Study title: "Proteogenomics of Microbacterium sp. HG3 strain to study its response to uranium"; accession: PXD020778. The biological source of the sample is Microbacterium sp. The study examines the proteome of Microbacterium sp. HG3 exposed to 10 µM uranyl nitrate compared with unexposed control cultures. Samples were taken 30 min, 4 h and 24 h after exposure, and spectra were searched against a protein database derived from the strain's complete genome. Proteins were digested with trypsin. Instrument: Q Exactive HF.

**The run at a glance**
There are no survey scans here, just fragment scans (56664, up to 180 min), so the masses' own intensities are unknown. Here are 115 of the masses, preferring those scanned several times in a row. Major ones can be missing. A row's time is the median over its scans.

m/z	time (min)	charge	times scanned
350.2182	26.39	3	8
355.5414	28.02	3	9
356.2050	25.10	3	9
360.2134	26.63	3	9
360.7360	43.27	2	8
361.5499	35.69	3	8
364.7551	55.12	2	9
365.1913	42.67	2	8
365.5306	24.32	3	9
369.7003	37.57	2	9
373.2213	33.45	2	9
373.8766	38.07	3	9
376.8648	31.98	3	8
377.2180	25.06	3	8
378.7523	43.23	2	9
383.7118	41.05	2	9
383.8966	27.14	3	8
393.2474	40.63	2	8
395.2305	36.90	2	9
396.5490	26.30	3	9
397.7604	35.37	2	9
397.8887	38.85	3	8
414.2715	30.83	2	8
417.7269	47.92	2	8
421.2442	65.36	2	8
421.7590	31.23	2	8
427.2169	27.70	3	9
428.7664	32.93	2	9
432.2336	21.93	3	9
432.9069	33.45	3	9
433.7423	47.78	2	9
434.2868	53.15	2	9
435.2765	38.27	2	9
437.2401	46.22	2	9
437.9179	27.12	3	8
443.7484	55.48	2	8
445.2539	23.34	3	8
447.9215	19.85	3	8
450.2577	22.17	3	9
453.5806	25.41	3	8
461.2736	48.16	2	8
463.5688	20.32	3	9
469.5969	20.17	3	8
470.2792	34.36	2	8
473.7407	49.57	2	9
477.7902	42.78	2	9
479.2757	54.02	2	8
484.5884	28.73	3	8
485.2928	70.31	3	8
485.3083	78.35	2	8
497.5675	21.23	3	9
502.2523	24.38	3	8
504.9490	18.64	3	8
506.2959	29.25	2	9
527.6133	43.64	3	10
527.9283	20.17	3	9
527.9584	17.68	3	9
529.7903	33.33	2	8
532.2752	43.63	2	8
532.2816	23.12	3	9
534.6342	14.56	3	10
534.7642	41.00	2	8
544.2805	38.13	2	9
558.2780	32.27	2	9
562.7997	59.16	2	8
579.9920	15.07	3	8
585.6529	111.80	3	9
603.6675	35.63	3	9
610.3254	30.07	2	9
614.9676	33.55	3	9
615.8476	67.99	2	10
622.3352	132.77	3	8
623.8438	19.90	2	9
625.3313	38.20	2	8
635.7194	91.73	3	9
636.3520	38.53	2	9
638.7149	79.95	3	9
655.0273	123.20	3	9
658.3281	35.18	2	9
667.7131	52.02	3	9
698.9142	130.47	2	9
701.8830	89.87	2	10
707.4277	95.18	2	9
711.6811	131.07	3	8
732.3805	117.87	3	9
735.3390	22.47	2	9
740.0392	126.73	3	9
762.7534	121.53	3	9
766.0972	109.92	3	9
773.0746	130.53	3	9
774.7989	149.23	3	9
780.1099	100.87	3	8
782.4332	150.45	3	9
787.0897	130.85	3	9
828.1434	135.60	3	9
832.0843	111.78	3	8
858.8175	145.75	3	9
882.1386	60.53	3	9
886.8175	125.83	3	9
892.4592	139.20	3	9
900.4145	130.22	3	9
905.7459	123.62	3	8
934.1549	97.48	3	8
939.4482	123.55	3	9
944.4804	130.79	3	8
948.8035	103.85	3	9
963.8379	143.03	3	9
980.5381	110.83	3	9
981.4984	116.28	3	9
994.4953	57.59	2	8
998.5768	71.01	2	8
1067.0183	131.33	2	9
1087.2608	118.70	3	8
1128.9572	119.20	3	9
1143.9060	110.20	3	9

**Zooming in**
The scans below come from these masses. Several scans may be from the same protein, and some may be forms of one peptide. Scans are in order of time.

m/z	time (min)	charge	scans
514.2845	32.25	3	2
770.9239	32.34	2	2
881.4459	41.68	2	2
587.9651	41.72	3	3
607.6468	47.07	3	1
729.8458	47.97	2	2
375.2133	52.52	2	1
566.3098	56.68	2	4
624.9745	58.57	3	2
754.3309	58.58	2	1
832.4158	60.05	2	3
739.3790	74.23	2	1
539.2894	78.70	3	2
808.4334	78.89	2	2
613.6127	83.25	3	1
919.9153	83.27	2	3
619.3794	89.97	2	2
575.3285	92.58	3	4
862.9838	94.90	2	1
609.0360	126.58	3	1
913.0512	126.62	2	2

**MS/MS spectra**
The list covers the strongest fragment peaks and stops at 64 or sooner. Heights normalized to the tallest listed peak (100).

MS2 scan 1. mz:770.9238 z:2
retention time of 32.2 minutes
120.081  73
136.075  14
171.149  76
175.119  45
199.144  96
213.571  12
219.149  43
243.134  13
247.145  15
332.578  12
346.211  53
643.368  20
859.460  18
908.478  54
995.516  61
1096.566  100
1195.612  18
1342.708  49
What it could be:
1. VVFVTSHQAHFIR 99%
Protein: SDR family NAD(P)-dependent oxidoreductase (F6W70_08195, A0AAD4A0A2, Microbacterium maritypicum)
Ion assignments:
mz,ion
120.081,Imm-F
171.149,a2
175.119,y1
199.144,b2
219.149,int VF-CO
247.145,int VF
346.211,b3
643.368,y5
908.478,y7
995.516,y8
1096.566,y9
1195.612,y10
1342.708,y11

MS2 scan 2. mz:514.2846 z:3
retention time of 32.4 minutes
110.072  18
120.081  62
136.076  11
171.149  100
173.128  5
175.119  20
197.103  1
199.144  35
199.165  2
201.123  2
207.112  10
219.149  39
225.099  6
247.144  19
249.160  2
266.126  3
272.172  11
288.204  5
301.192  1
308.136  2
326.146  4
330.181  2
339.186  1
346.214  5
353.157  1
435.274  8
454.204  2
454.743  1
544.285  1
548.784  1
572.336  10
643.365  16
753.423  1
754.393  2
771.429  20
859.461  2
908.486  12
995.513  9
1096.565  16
Same neutral mass as scan 1, at another charge and at about the same time. Recurring here: that scan's b2, b3, y1, y5, y7, y8 and y9.
What it could be:
1. VVFVTSHQAHFIR 99%
Protein: SDR family NAD(P)-dependent oxidoreductase (F6W70_08195, A0AAD4A0A2, Microbacterium maritypicum)
Ion assignments:
mz,ion
110.072,Imm-H
120.081,Imm-F
171.149,a2
173.128,int VT-CO
175.119,y1
197.103,int SH-CO
199.144,b2
201.123,int VT
219.149,int VF-CO
225.099,int SH
247.144,int VF
266.126,int HQ
288.204,y2
308.136,int TSH-H2O
326.146,int TSH
346.214,b3
353.157,int SHQ
435.274,y3
454.204,int TSHQ
454.743,y7²⁺
548.784,y9²⁺
572.336,y4
643.365,y5
754.393,y6-NH3
771.429,y6
908.486,y7
995.513,y8
1096.565,y9

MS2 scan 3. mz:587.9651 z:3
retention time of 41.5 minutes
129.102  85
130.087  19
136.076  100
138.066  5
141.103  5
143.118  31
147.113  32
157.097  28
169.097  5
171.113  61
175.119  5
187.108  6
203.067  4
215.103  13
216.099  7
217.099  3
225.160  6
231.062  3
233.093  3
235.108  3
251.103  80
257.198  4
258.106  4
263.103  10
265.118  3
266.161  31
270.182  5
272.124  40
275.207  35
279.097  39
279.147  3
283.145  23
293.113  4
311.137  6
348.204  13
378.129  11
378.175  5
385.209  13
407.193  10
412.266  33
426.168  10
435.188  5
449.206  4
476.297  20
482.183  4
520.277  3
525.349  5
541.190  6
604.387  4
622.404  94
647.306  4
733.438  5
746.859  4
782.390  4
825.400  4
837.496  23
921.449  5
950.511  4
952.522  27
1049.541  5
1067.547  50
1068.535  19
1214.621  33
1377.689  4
What it could be:
1. LGVDYFDDSQPLHKK 99%
Ion assignments:
mz,ion
129.102,y1-H2O
130.087,y1-NH3
136.076,Imm-Y
143.118,a2
147.113,y1
157.097,int GV
171.113,b2
187.108,int VD-CO
203.067,int DS
215.103,int VD
216.099,int SQ
231.062,int DD
235.108,int FD-CO
251.103,int DY-CO
257.198,y2-H2O
263.103,int FD
266.161,int HK
270.182,b3
272.124,int GVD
275.207,y2
279.097,int DY
283.145,int YF-CO
311.137,int YF
348.204,int PLH
378.129,int FDD
385.209,b4
412.266,y3
426.168,int DYF
435.188,int GVDY
476.297,int PLHK
525.349,y4
541.190,int DYFD
622.404,y5
733.438,y6-NH3
746.859,y12²⁺
837.496,y7
952.522,y8
1049.541,y9-H2O
1067.547,y9
1214.621,y10
1377.689,y11

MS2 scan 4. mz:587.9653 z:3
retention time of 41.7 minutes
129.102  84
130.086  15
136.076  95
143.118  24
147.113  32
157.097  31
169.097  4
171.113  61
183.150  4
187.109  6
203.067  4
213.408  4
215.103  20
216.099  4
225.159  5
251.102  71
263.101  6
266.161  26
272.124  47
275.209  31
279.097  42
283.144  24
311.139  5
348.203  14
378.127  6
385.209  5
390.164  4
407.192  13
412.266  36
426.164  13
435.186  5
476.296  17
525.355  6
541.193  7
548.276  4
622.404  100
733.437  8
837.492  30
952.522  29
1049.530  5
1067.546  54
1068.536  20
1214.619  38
The same precursor as scan 3 and at about the same time. The peaks in common include that scan's y2, y3, y4, y5, y7, y8, y9 and y10.
What it could be:
1. LGVDYFDDSQPLHKK 99%
Ion assignments:
mz,ion
129.102,y1-H2O
130.086,y1-NH3
136.076,Imm-Y
143.118,a2
147.113,y1
157.097,int GV
171.113,b2
187.109,int VD-CO
203.067,int DS
215.103,int VD
216.099,int SQ
251.102,int DY-CO
263.101,int FD
266.161,int HK
272.124,int GVD
275.209,y2
279.097,int DY
283.144,int YF-CO
311.139,int YF
348.203,int PLH
378.127,int FDD
385.209,b4
412.266,y3
426.164,int DYF
435.186,int GVDY
476.296,int PLHK
525.355,y4
541.193,int DYFD
548.276,b5
622.404,y5
733.437,y6-NH3
837.492,y7
952.522,y8
1049.530,y9-H2O
1067.546,y9
1214.619,y10

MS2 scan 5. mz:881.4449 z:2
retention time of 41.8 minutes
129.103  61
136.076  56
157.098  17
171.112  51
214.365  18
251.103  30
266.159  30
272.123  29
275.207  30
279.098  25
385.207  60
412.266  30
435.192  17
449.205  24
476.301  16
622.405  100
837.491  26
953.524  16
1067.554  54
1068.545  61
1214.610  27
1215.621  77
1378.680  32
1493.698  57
Same neutral mass as scan 4, at another charge and at about the same time. Recurring here: that scan's b2, b4, y2, y3, y5, y7, y9 and y10.
What it could be:
1. LGVDYFDDSQPLHKK 99%
Ion assignments:
mz,ion
129.103,y1-H2O
136.076,Imm-Y
157.098,int GV
171.112,b2
251.103,int DY-CO
266.159,int HK
272.123,int GVD
275.207,y2
279.098,int DY
385.207,b4
412.266,y3
622.405,y5
837.491,y7
1067.554,y9
1214.610,y10

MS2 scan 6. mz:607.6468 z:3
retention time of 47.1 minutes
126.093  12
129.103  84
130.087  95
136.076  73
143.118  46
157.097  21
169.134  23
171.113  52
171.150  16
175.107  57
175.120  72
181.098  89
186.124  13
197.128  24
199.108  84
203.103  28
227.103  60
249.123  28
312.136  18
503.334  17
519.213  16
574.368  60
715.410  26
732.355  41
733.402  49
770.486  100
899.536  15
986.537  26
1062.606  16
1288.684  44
What it could be:
1. TTPTMPEYEPVALSKR picked at isotope +1 99%
Protein: SDR family NAD(P)-dependent oxidoreductase (F6W70_08195, A0AAD4A0A2, Microbacterium maritypicum)
Ion assignments:
mz,ion
136.076,Imm-Y
175.107,a2
175.120,y1
203.103,b2
503.334,y4
519.213,int PEYE
574.368,y5
770.486,y7
899.536,y8
1062.606,y9
1288.684,y11

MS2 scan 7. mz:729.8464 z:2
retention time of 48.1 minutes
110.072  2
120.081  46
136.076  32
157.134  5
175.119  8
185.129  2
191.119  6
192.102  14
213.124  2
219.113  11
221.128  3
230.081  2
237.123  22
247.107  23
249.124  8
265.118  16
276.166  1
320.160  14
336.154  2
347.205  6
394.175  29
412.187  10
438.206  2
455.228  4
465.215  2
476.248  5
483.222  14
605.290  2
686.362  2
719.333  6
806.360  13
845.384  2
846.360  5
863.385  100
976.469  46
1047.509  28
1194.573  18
What it could be:
1. YTFAIGSNEEATR 99%
Protein: ABC transporter permease (NMQ05_16045, A0ACD4B5G1, Microbacterium maritypicum)
Ion assignments:
mz,ion
120.081,Imm-F
136.076,Imm-Y
157.134,int AI-CO
175.119,y1
185.129,int AI
191.119,int FA-CO
219.113,int FA
221.128,int TF-CO
237.123,a2
247.107,b2-H2O
249.124,int TF
265.118,b2
276.166,y2
320.160,int TFA
347.205,y3
394.175,b3-H2O
412.187,b3
455.228,a4
465.215,b4-H2O
476.248,y4
483.222,b4
605.290,y5
719.333,y6
806.360,y7
845.384,y8-H2O
846.360,y8-NH3
863.385,y8
976.469,y9
1047.509,y10
1194.573,y11

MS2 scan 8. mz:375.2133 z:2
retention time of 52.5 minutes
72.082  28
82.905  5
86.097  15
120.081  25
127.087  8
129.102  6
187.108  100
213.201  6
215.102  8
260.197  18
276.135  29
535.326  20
What it could be:
1. DVGAFLK 85%
Protein: ABC transporter permease (NMQ05_16045, A0ACD4B5G1, Microbacterium maritypicum)
Ion assignments:
mz,ion
72.082,Imm-V
86.097,Imm-L/I
120.081,Imm-F
129.102,y1-H2O
187.108,a2
215.102,b2
260.197,y2
276.135,int GAF
535.326,y5

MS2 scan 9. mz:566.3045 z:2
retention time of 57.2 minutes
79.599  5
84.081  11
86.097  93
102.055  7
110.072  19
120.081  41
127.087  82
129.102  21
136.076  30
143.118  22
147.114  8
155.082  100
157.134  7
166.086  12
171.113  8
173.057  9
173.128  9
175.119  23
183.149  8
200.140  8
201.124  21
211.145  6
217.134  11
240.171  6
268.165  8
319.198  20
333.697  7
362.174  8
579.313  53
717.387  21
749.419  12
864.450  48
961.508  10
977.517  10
What it could be:
1. GPLDGIPYTAK 99%
Protein: Amidase (F6W70_02380, A0AAD3ZZ35, Microbacterium maritypicum)
Ion assignments:
mz,ion
84.081,Imm-K-NH3
86.097,Imm-L/I
127.087,a2
129.102,y1-H2O
136.076,Imm-Y
143.118,int GI-CO
147.114,y1
155.082,b2
171.113,int GI
173.057,int DG
183.149,int PL-CO
200.140,y2-H2O
201.124,y2-NH3
211.145,int PL
240.171,a3
268.165,b3
319.198,y3
579.313,y5
749.419,y7
864.450,y8

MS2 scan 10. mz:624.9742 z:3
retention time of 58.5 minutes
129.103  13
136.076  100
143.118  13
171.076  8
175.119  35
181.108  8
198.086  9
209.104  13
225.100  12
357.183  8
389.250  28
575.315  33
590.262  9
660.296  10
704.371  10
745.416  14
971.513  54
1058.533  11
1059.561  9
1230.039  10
What it could be:
1. QSYLDAHSPEGLADTLR 90%
Ion assignments:
mz,ion
136.076,Imm-Y
175.119,y1
181.108,int AH-CO
198.086,b2-H2O
209.104,int AH
225.100,int HS
389.250,y3
575.315,y5
660.296,b6-H2O
745.416,y7
971.513,y9
1058.533,y10

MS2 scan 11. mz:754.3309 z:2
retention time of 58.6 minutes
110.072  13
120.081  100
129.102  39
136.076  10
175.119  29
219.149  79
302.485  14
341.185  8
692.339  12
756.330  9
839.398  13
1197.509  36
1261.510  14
What it could be:
1. FVGDDAFSPYSM[Oxidation]R 90%
Ion assignments:
mz,ion
120.081,Imm-F
136.076,Imm-Y
175.119,y1
219.149,a2
692.339,y6-CH4SO
756.330,y6
1197.509,y11-CH4SO
1261.510,y11

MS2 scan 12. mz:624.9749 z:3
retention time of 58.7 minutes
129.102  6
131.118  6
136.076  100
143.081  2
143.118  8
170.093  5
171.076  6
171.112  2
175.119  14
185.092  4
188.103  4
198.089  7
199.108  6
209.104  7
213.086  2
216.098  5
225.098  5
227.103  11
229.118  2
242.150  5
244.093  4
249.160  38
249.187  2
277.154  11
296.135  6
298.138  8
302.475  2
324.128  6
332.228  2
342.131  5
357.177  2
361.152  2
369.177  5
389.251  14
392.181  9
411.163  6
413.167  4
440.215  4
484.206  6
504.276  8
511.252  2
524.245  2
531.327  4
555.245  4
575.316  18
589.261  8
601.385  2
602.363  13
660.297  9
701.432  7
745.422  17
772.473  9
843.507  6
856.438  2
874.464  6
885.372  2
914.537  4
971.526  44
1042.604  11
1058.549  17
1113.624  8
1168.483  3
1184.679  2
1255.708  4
The same precursor as scan 10 and at about the same time. Shared peaks include that scan's y1, y3, y5, y7, y9 and y10.
What it could be:
1. QSYLDAHSPEGLADTLR 99%
Ion assignments:
mz,ion
136.076,Imm-Y
143.118,int GL-CO
171.112,int GL
175.119,y1
185.092,int SP
188.103,a2
198.089,b2-H2O
199.108,int PE-CO
209.104,int AH
216.098,b2
225.098,int HS
227.103,int PE
229.118,int LD
242.150,int GLA
296.135,int AHS
324.128,int DAH
357.177,int GLAD
361.152,b3-H2O
389.251,y3
411.163,int DAHS
504.276,y4
575.316,y5
589.261,b5-H2O
660.297,b6-H2O
745.422,y7
874.464,y8
885.372,b8-NH3
971.526,y9
1058.549,y10
1168.483,b11-NH3
Looks chimeric with: YLDPEAAAAGAAAVAAQGKK, 3+, precursor 625.00. Ions: b2 277.154, y3 332.228, b3 392.181, y5 531.327, y6 602.363, y7 701.432, y8 772.473, y9 843.507, y10 914.537, y12 1042.604, y14 1184.679, y15 1255.708

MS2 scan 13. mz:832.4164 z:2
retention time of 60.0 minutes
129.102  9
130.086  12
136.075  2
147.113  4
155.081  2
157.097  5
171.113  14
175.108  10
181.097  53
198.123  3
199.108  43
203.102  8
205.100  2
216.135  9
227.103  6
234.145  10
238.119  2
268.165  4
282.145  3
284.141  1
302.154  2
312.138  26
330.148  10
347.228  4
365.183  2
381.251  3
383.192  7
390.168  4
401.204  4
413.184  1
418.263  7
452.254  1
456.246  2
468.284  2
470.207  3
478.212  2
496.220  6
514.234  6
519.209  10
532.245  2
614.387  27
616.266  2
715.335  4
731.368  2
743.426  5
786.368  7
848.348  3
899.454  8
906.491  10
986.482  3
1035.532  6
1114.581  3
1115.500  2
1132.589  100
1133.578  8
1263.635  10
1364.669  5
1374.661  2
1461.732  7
What it could be:
1. TTPTMPEYEPVALSK 99%
Protein: SDR family NAD(P)-dependent oxidoreductase (F6W70_08195, A0AAD4A0A2, Microbacterium maritypicum)
Ion assignments:
mz,ion
129.102,y1-H2O
130.086,y1-NH3
136.075,Imm-Y
147.113,y1
171.113,int VA
175.108,a2
181.097,int TP-H2O
199.108,int TP
203.102,b2
216.135,y2-H2O
227.103,int PE
234.145,y2
268.165,int PVA
282.145,b3-H2O
312.138,int PTM-H2O
330.148,int PTM
347.228,y3
381.251,int PVAL
383.192,b4-H2O
390.168,int PEY
401.204,b4
418.263,y4
468.284,int PVALS
514.234,b5-H2O
519.209,int PEYE
532.245,b5
614.387,y6
715.335,int PEYEPV
731.368,y13²⁺
743.426,y7
906.491,y8
1035.532,y9
1114.581,y10-H2O
1132.589,y10
1263.635,y11
1364.669,y12
1461.732,y13

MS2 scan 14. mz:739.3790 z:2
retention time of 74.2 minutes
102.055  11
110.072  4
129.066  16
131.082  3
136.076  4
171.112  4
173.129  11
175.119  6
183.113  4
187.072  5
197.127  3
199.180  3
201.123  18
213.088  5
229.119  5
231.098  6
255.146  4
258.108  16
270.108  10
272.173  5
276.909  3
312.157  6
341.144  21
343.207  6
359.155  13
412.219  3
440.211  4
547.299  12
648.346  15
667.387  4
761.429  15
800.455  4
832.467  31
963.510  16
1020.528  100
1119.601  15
What it could be:
1. AGETVGMALTGFAPR 99%
Ion assignments:
mz,ion
102.055,Imm-E
129.066,b2
173.129,int TV-CO
175.119,y1
183.113,int TV-H2O
187.072,int GE
201.123,int TV
213.088,int ET-H2O
231.098,int ET
255.146,y2-NH3
258.108,b3
272.173,y2
341.144,b4-H2O
343.207,y3
359.155,b4
440.211,b5-H2O
547.299,y5
648.346,y6
761.429,y7
832.467,y8
963.510,y9
1020.528,y10
1119.601,y11

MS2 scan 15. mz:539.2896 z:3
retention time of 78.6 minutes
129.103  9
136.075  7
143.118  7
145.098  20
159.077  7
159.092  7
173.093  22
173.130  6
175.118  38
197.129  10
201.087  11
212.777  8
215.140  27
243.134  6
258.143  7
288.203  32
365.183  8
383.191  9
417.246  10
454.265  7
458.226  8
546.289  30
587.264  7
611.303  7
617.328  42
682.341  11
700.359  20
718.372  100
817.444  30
What it could be:
1. ELTGVEAVVTAEEIR 99%
Protein: MoxR family ATPase (F6W70_05950, A0AAD3X435, Microbacterium maritypicum)
Ion assignments:
mz,ion
145.098,int TA-CO
159.077,int TG
173.093,int TA
175.118,y1
201.087,int EA
215.140,a2
243.134,b2
258.143,int TGV
288.203,y2
383.191,b4-H2O
417.246,y3
546.289,y4
611.303,b6-H2O
617.328,y5
682.341,b7-H2O
700.359,b7
718.372,y6
817.444,y7

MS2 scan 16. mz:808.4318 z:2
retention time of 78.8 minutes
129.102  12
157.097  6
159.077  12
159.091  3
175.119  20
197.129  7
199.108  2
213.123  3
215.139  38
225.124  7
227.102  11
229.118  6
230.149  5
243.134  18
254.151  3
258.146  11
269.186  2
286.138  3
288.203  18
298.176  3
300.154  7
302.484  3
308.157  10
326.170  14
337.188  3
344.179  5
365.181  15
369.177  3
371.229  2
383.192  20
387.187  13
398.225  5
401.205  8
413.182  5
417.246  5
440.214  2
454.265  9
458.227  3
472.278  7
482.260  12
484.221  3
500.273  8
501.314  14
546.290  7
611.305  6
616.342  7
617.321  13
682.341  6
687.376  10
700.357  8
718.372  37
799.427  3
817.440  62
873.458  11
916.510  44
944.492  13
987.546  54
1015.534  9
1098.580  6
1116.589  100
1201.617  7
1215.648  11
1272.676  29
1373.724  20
The same neutral mass as scan 15, in a different charge state and at about the same time. Recurring here: that scan's b7, y1, y2, y3, y4, y5, y6 and y7.
What it could be:
1. ELTGVEAVVTAEEIR 99%
Protein: MoxR family ATPase (F6W70_05950, A0AAD3X435, Microbacterium maritypicum)
Ion assignments:
mz,ion
129.102,int GV-CO
157.097,int GV
159.077,int TG
175.119,y1
215.139,a2
225.124,b2-H2O
229.118,int VE
243.134,b2
258.146,int TGV
286.138,int GVE
288.203,y2
300.154,int VEA
326.170,b3-H2O
344.179,b3
371.229,int LTGV
383.192,b4-H2O
387.187,int TGVE
401.205,b4
417.246,y3
472.278,a5
482.260,b5-H2O
500.273,b5
546.290,y4
611.305,b6-H2O
617.321,y5
682.341,b7-H2O
687.376,y13²⁺
700.357,b7
718.372,y6
799.427,b8
817.440,y7
916.510,y8
987.546,y9
1098.580,y10-H2O
1116.589,y10
1215.648,y11
1272.676,y12
1373.724,y13

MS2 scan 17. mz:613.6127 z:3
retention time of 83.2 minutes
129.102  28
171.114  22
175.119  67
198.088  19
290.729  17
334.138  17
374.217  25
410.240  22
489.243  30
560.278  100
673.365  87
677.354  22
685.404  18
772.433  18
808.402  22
What it could be:
1. METEGADFADVLADAQR 90%
Ion assignments:
mz,ion
175.119,y1
334.138,int ADF
374.217,y3
489.243,y4
560.278,y5
673.365,y6
772.433,y7

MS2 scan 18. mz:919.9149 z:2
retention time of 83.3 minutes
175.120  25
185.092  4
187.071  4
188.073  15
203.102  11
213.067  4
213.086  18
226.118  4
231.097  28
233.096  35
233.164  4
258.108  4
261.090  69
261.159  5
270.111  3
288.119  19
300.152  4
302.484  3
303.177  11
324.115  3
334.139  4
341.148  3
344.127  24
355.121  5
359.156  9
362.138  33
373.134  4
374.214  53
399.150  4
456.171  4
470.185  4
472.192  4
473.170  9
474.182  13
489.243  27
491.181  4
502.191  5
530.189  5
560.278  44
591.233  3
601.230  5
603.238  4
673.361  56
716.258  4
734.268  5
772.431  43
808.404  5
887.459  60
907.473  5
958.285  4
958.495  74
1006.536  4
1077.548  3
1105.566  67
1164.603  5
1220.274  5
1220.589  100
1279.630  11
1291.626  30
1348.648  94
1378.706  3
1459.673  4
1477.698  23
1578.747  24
The same neutral mass as scan 17, in a different charge state and at about the same time. Shared peaks include scan 17's y1, y3, y4, y5, y6 and y7.
What it could be:
1. METEGADFADVLADAQR 99%
Ion assignments:
mz,ion
175.120,y1
187.071,int EG
203.102,int ET-CO
213.086,int ET-H2O
231.097,int ET
233.096,a2
258.108,int EGA
261.090,b2
270.111,int TEG-H2O
288.119,int TEG
303.177,y2
334.139,a3
344.127,b3-H2O
359.156,int TEGA
362.138,b3
373.134,int EGAD
374.214,y3
473.170,b4-H2O
489.243,y4
491.181,b4
530.189,b5-H2O
560.278,y5
601.230,b6-H2O
673.361,y6
716.258,b7-H2O
734.268,b7
772.431,y7
887.459,y8
958.495,y9
1105.566,y10
1220.589,y11
1291.626,y12
1348.648,y13
1459.673,y14-H2O
1477.698,y14
1578.747,y15

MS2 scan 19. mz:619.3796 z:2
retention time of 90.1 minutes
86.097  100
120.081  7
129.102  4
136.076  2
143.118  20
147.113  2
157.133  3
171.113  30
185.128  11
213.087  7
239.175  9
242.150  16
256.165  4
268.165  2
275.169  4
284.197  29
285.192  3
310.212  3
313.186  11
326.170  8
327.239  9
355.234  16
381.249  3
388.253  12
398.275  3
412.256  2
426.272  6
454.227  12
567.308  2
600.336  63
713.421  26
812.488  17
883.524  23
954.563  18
What it could be:
1. GLLAAVIPDLQK 99%
Ion assignments:
mz,ion
86.097,Imm-L/I
129.102,y1-H2O
143.118,a2
147.113,y1
157.133,int LA-CO
171.113,b2
185.128,int LA
213.087,int PD
242.150,int LQ
256.165,int LAA
275.169,y2
284.197,b3
310.212,int VIP
326.170,int IPD
327.239,a4
355.234,b4
381.249,int AVIP
388.253,y3
398.275,a5
426.272,b5
454.227,int PDLQ
600.336,y5
713.421,y6
812.488,y7
883.524,y8
954.563,y9

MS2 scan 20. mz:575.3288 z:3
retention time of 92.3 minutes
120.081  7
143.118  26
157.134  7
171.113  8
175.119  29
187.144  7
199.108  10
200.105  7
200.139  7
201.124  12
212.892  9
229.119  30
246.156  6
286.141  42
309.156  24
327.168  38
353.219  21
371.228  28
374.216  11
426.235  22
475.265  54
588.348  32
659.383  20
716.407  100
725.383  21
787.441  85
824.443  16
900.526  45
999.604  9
What it could be:
1. LDGIPTQVLAGALTQAR 99%
Ion assignments:
mz,ion
143.118,int GI-CO
171.113,int GI
175.119,y1
199.108,int PT
200.105,int QA
201.124,a2
229.119,b2
246.156,y2
286.141,b3
309.156,int PTQ-H2O
327.168,int PTQ
374.216,y3
426.235,int PTQV
475.265,y4
588.348,y5
659.383,y6
716.407,y7
725.383,b7
787.441,y8
824.443,b8
900.526,y9
999.604,y10

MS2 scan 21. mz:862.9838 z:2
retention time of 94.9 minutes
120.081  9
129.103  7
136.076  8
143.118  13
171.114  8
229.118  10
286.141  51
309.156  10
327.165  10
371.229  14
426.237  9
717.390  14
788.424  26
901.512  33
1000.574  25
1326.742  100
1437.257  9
Relative to scan 20, this peptide measures about 0.99 Da heavier. Recurring here: that scan's b2 and b3. Moved by the same mass: scan 20's y7 to 717.390, y8 to 788.424, y9 to 901.512, y10 to 1000.574.
What it could be:
1. LDGIPTQVLAGALTQ[Deamidated]AR 80%
Ion assignments:
mz,ion
143.118,int GI-CO
171.114,int GI
229.118,b2
286.141,b3
309.156,int PTQ-H2O
327.165,int PTQ
426.237,int PTQV
717.390,y7
788.424,y8
901.512,y9
1000.574,y10
1326.742,y13

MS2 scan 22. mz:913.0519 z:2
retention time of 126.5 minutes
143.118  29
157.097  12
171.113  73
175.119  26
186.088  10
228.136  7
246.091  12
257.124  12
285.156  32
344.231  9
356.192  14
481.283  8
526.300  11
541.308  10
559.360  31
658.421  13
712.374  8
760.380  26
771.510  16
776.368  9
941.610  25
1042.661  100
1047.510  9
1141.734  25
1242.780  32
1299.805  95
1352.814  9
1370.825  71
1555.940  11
What it could be:
1. AVVGQAGTVTGLLVSLLAR 99%
Protein: MoxR family ATPase (F6W70_05950, A0AAD3X435, Microbacterium maritypicum)
Ion assignments:
mz,ion
143.118,a2
157.097,int VG
171.113,b2
175.119,y1
186.088,int GQ
257.124,int GQA
285.156,int VGQ
356.192,int VGQA
526.300,b6
559.360,y5
658.421,y6
771.510,y7
941.610,y9
1042.661,y10
1141.734,y11
1242.780,y12
1299.805,y13
1352.814,y14-H2O
1370.825,y14
1555.940,y16

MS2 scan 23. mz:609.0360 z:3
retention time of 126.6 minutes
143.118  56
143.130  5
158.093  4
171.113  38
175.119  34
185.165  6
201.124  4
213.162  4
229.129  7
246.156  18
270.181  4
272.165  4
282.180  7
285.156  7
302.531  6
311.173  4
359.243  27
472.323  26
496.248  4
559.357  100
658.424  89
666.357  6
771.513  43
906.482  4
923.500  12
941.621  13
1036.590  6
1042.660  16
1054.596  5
The same neutral mass as scan 22, at another charge and at about the same time. Recurring here: scan 22's b2, y1, y5, y6, y7, y9 and y10.
What it could be:
1. AVVGQAGTVTGLLVSLLAR 99%
Protein: MoxR family ATPase (F6W70_05950, A0AAD3X435, Microbacterium maritypicum)
Ion assignments:
mz,ion
143.118,a2
158.093,y1-NH3
171.113,b2
175.119,y1
185.165,int LV-CO
201.124,int TV
213.162,int LV
229.129,y2-NH3
246.156,y2
270.181,b3
285.156,int VGQ
359.243,y3
472.323,y4
559.357,y5
658.424,y6
666.357,b8-H2O
771.513,y7
923.500,b11-H2O
941.621,y9
1036.590,b12-H2O
1042.660,y10
1054.596,b12

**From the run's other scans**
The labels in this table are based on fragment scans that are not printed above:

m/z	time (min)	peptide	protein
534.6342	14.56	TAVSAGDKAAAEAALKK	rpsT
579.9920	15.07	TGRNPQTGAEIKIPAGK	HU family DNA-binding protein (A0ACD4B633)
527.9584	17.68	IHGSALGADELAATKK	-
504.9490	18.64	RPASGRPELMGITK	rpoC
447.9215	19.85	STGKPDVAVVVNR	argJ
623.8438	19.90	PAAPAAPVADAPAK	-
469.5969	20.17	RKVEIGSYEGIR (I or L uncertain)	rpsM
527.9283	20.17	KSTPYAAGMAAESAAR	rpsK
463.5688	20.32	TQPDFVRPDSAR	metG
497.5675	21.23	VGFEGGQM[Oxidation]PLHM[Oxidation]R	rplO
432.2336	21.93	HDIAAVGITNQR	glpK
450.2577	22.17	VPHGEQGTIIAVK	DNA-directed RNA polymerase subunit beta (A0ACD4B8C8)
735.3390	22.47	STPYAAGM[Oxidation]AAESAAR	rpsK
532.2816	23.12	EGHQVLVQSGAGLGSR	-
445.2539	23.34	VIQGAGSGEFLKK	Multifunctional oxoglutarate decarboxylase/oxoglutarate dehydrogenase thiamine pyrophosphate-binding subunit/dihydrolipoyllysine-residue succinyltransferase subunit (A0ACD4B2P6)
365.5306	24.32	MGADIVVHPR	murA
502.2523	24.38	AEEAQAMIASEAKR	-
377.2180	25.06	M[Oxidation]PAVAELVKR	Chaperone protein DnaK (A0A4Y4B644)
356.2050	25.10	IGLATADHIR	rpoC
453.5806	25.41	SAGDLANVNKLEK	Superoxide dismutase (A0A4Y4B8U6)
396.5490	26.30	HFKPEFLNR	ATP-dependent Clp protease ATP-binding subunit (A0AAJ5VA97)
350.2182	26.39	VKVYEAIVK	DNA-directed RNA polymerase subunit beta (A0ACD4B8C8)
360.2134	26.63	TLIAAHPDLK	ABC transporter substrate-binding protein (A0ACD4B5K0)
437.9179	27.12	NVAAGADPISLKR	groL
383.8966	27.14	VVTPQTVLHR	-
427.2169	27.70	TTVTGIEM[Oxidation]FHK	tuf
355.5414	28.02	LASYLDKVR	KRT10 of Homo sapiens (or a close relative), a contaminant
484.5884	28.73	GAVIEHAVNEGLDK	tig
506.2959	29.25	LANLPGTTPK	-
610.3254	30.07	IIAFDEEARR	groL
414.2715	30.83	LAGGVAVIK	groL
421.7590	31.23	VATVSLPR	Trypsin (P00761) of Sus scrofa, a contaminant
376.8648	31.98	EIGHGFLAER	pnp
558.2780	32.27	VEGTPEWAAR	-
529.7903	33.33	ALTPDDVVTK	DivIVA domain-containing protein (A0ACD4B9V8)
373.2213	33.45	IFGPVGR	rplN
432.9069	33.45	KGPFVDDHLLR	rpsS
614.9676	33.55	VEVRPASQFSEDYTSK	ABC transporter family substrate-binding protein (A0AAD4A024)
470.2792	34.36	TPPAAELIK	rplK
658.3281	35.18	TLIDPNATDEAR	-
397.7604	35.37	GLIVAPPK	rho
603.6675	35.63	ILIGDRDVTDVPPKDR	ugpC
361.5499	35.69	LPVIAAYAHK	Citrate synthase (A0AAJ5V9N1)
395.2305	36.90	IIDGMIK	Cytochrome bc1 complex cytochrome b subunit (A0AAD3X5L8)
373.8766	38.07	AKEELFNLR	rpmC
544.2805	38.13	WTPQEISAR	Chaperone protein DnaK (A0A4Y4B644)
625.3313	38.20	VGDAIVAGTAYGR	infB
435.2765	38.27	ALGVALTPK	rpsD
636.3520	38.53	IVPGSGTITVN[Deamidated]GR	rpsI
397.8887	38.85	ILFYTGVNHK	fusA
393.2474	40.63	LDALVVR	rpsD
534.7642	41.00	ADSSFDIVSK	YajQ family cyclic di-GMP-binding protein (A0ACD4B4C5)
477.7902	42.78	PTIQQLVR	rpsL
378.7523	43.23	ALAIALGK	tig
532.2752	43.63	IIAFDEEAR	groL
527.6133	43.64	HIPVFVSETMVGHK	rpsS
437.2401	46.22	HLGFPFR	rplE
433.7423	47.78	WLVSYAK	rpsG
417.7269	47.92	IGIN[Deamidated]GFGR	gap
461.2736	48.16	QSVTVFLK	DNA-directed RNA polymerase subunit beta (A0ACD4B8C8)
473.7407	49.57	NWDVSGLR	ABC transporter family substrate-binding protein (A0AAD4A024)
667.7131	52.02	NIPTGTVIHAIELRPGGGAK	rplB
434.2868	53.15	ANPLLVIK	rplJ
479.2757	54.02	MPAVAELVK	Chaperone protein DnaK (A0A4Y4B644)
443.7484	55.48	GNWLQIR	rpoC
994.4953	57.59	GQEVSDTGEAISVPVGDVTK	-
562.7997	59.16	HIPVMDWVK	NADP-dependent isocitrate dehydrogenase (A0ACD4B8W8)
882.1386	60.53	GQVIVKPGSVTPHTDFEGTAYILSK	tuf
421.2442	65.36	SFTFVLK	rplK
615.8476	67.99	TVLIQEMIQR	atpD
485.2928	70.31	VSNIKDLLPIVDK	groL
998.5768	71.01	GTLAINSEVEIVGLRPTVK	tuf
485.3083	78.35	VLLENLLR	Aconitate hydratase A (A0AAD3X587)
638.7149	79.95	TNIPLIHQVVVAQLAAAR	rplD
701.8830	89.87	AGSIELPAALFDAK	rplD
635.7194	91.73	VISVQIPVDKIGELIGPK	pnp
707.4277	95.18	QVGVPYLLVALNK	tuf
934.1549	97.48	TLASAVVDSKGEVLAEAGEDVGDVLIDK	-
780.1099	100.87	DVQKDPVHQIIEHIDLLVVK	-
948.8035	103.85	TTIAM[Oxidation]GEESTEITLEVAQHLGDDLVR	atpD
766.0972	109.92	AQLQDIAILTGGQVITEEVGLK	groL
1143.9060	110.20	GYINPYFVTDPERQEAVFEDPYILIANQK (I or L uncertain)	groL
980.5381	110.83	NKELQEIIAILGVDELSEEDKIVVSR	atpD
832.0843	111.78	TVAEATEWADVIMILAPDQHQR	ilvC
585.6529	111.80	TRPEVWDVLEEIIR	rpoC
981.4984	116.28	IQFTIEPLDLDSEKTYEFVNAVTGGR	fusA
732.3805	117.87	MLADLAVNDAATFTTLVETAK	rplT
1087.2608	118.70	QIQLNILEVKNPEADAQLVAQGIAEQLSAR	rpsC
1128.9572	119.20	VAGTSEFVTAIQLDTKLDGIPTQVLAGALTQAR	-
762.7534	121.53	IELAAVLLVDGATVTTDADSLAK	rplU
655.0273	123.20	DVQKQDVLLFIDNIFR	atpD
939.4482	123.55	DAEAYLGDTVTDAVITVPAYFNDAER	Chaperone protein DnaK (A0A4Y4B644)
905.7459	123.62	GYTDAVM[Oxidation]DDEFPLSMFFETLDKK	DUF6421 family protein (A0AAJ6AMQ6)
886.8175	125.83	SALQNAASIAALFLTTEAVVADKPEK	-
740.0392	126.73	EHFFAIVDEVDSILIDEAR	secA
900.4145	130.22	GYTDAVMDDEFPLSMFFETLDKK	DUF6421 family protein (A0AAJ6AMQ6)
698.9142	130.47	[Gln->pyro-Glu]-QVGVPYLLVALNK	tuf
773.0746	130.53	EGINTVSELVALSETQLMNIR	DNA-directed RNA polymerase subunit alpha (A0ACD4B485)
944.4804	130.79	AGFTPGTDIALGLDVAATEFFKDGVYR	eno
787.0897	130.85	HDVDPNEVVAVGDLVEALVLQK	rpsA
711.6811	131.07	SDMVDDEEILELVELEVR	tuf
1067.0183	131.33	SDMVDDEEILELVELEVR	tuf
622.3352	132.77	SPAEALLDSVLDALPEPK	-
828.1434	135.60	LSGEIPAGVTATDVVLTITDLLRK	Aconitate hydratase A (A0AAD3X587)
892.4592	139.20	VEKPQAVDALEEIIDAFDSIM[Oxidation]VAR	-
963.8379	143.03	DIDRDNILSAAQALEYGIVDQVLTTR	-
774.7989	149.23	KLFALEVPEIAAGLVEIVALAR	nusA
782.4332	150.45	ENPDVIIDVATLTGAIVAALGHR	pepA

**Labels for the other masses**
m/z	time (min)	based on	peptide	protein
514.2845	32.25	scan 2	VVFVTSHQAHFIR	SDR family NAD(P)-dependent oxidoreductase (A0AAD4A0A2)
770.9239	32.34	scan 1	VVFVTSHQAHFIR	SDR family NAD(P)-dependent oxidoreductase (A0AAD4A0A2)
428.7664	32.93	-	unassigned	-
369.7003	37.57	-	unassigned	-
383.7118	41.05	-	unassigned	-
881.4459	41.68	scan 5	LGVDYFDDSQPLHKK	-
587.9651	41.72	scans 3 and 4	LGVDYFDDSQPLHKK	-
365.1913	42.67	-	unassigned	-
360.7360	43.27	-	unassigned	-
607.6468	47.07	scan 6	TTPTMPEYEPVALSKR picked at isotope +1	SDR family NAD(P)-dependent oxidoreductase (A0AAD4A0A2)
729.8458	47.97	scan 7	YTFAIGSNEEATR	ABC transporter permease (A0ACD4B5G1)
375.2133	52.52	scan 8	DVGAFLK	ABC transporter permease (A0ACD4B5G1)
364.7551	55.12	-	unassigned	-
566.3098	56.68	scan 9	GPLDGIPYTAK	Amidase (A0AAD3ZZ35)
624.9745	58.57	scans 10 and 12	QSYLDAHSPEGLADTLR	-
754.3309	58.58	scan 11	FVGDDAFSPYSM[Oxidation]R	-
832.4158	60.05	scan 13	TTPTMPEYEPVALSK	SDR family NAD(P)-dependent oxidoreductase (A0AAD4A0A2)
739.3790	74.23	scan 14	AGETVGMALTGFAPR	-
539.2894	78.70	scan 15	ELTGVEAVVTAEEIR	MoxR family ATPase (A0AAD3X435)
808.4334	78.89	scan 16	ELTGVEAVVTAEEIR	MoxR family ATPase (A0AAD3X435)
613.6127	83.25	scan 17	METEGADFADVLADAQR	-
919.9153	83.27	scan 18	METEGADFADVLADAQR	-
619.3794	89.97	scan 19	GLLAAVIPDLQK	-
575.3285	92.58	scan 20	LDGIPTQVLAGALTQAR	-
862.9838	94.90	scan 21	LDGIPTQVLAGALTQ[Deamidated]AR (uncertain)	-
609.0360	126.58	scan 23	AVVGQAGTVTGLLVSLLAR	MoxR family ATPase (A0AAD3X435)
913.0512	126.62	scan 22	AVVGQAGTVTGLLVSLLAR	MoxR family ATPase (A0AAD3X435)
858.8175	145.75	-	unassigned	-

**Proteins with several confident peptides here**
- Scans 1, 2, 6 and 13: 3 peptides of SDR family NAD(P)-dependent oxidoreductase (F6W70_08195, A0AAD4A0A2, Microbacterium maritypicum). These scans cover residues 136-164 of its 254 residues.
- Scans 7 and 8: 2 peptides of ABC transporter permease (NMQ05_16045, A0ACD4B5G1, Microbacterium maritypicum). These scans cover residues 27-33 and 217-229 of its 344 residues.
- Scans 15, 16, 22 and 23: 2 peptides of MoxR family ATPase (F6W70_05950, A0AAD3X435, Microbacterium maritypicum). These scans cover residues 27-45 and 204-218 of its 323 residues.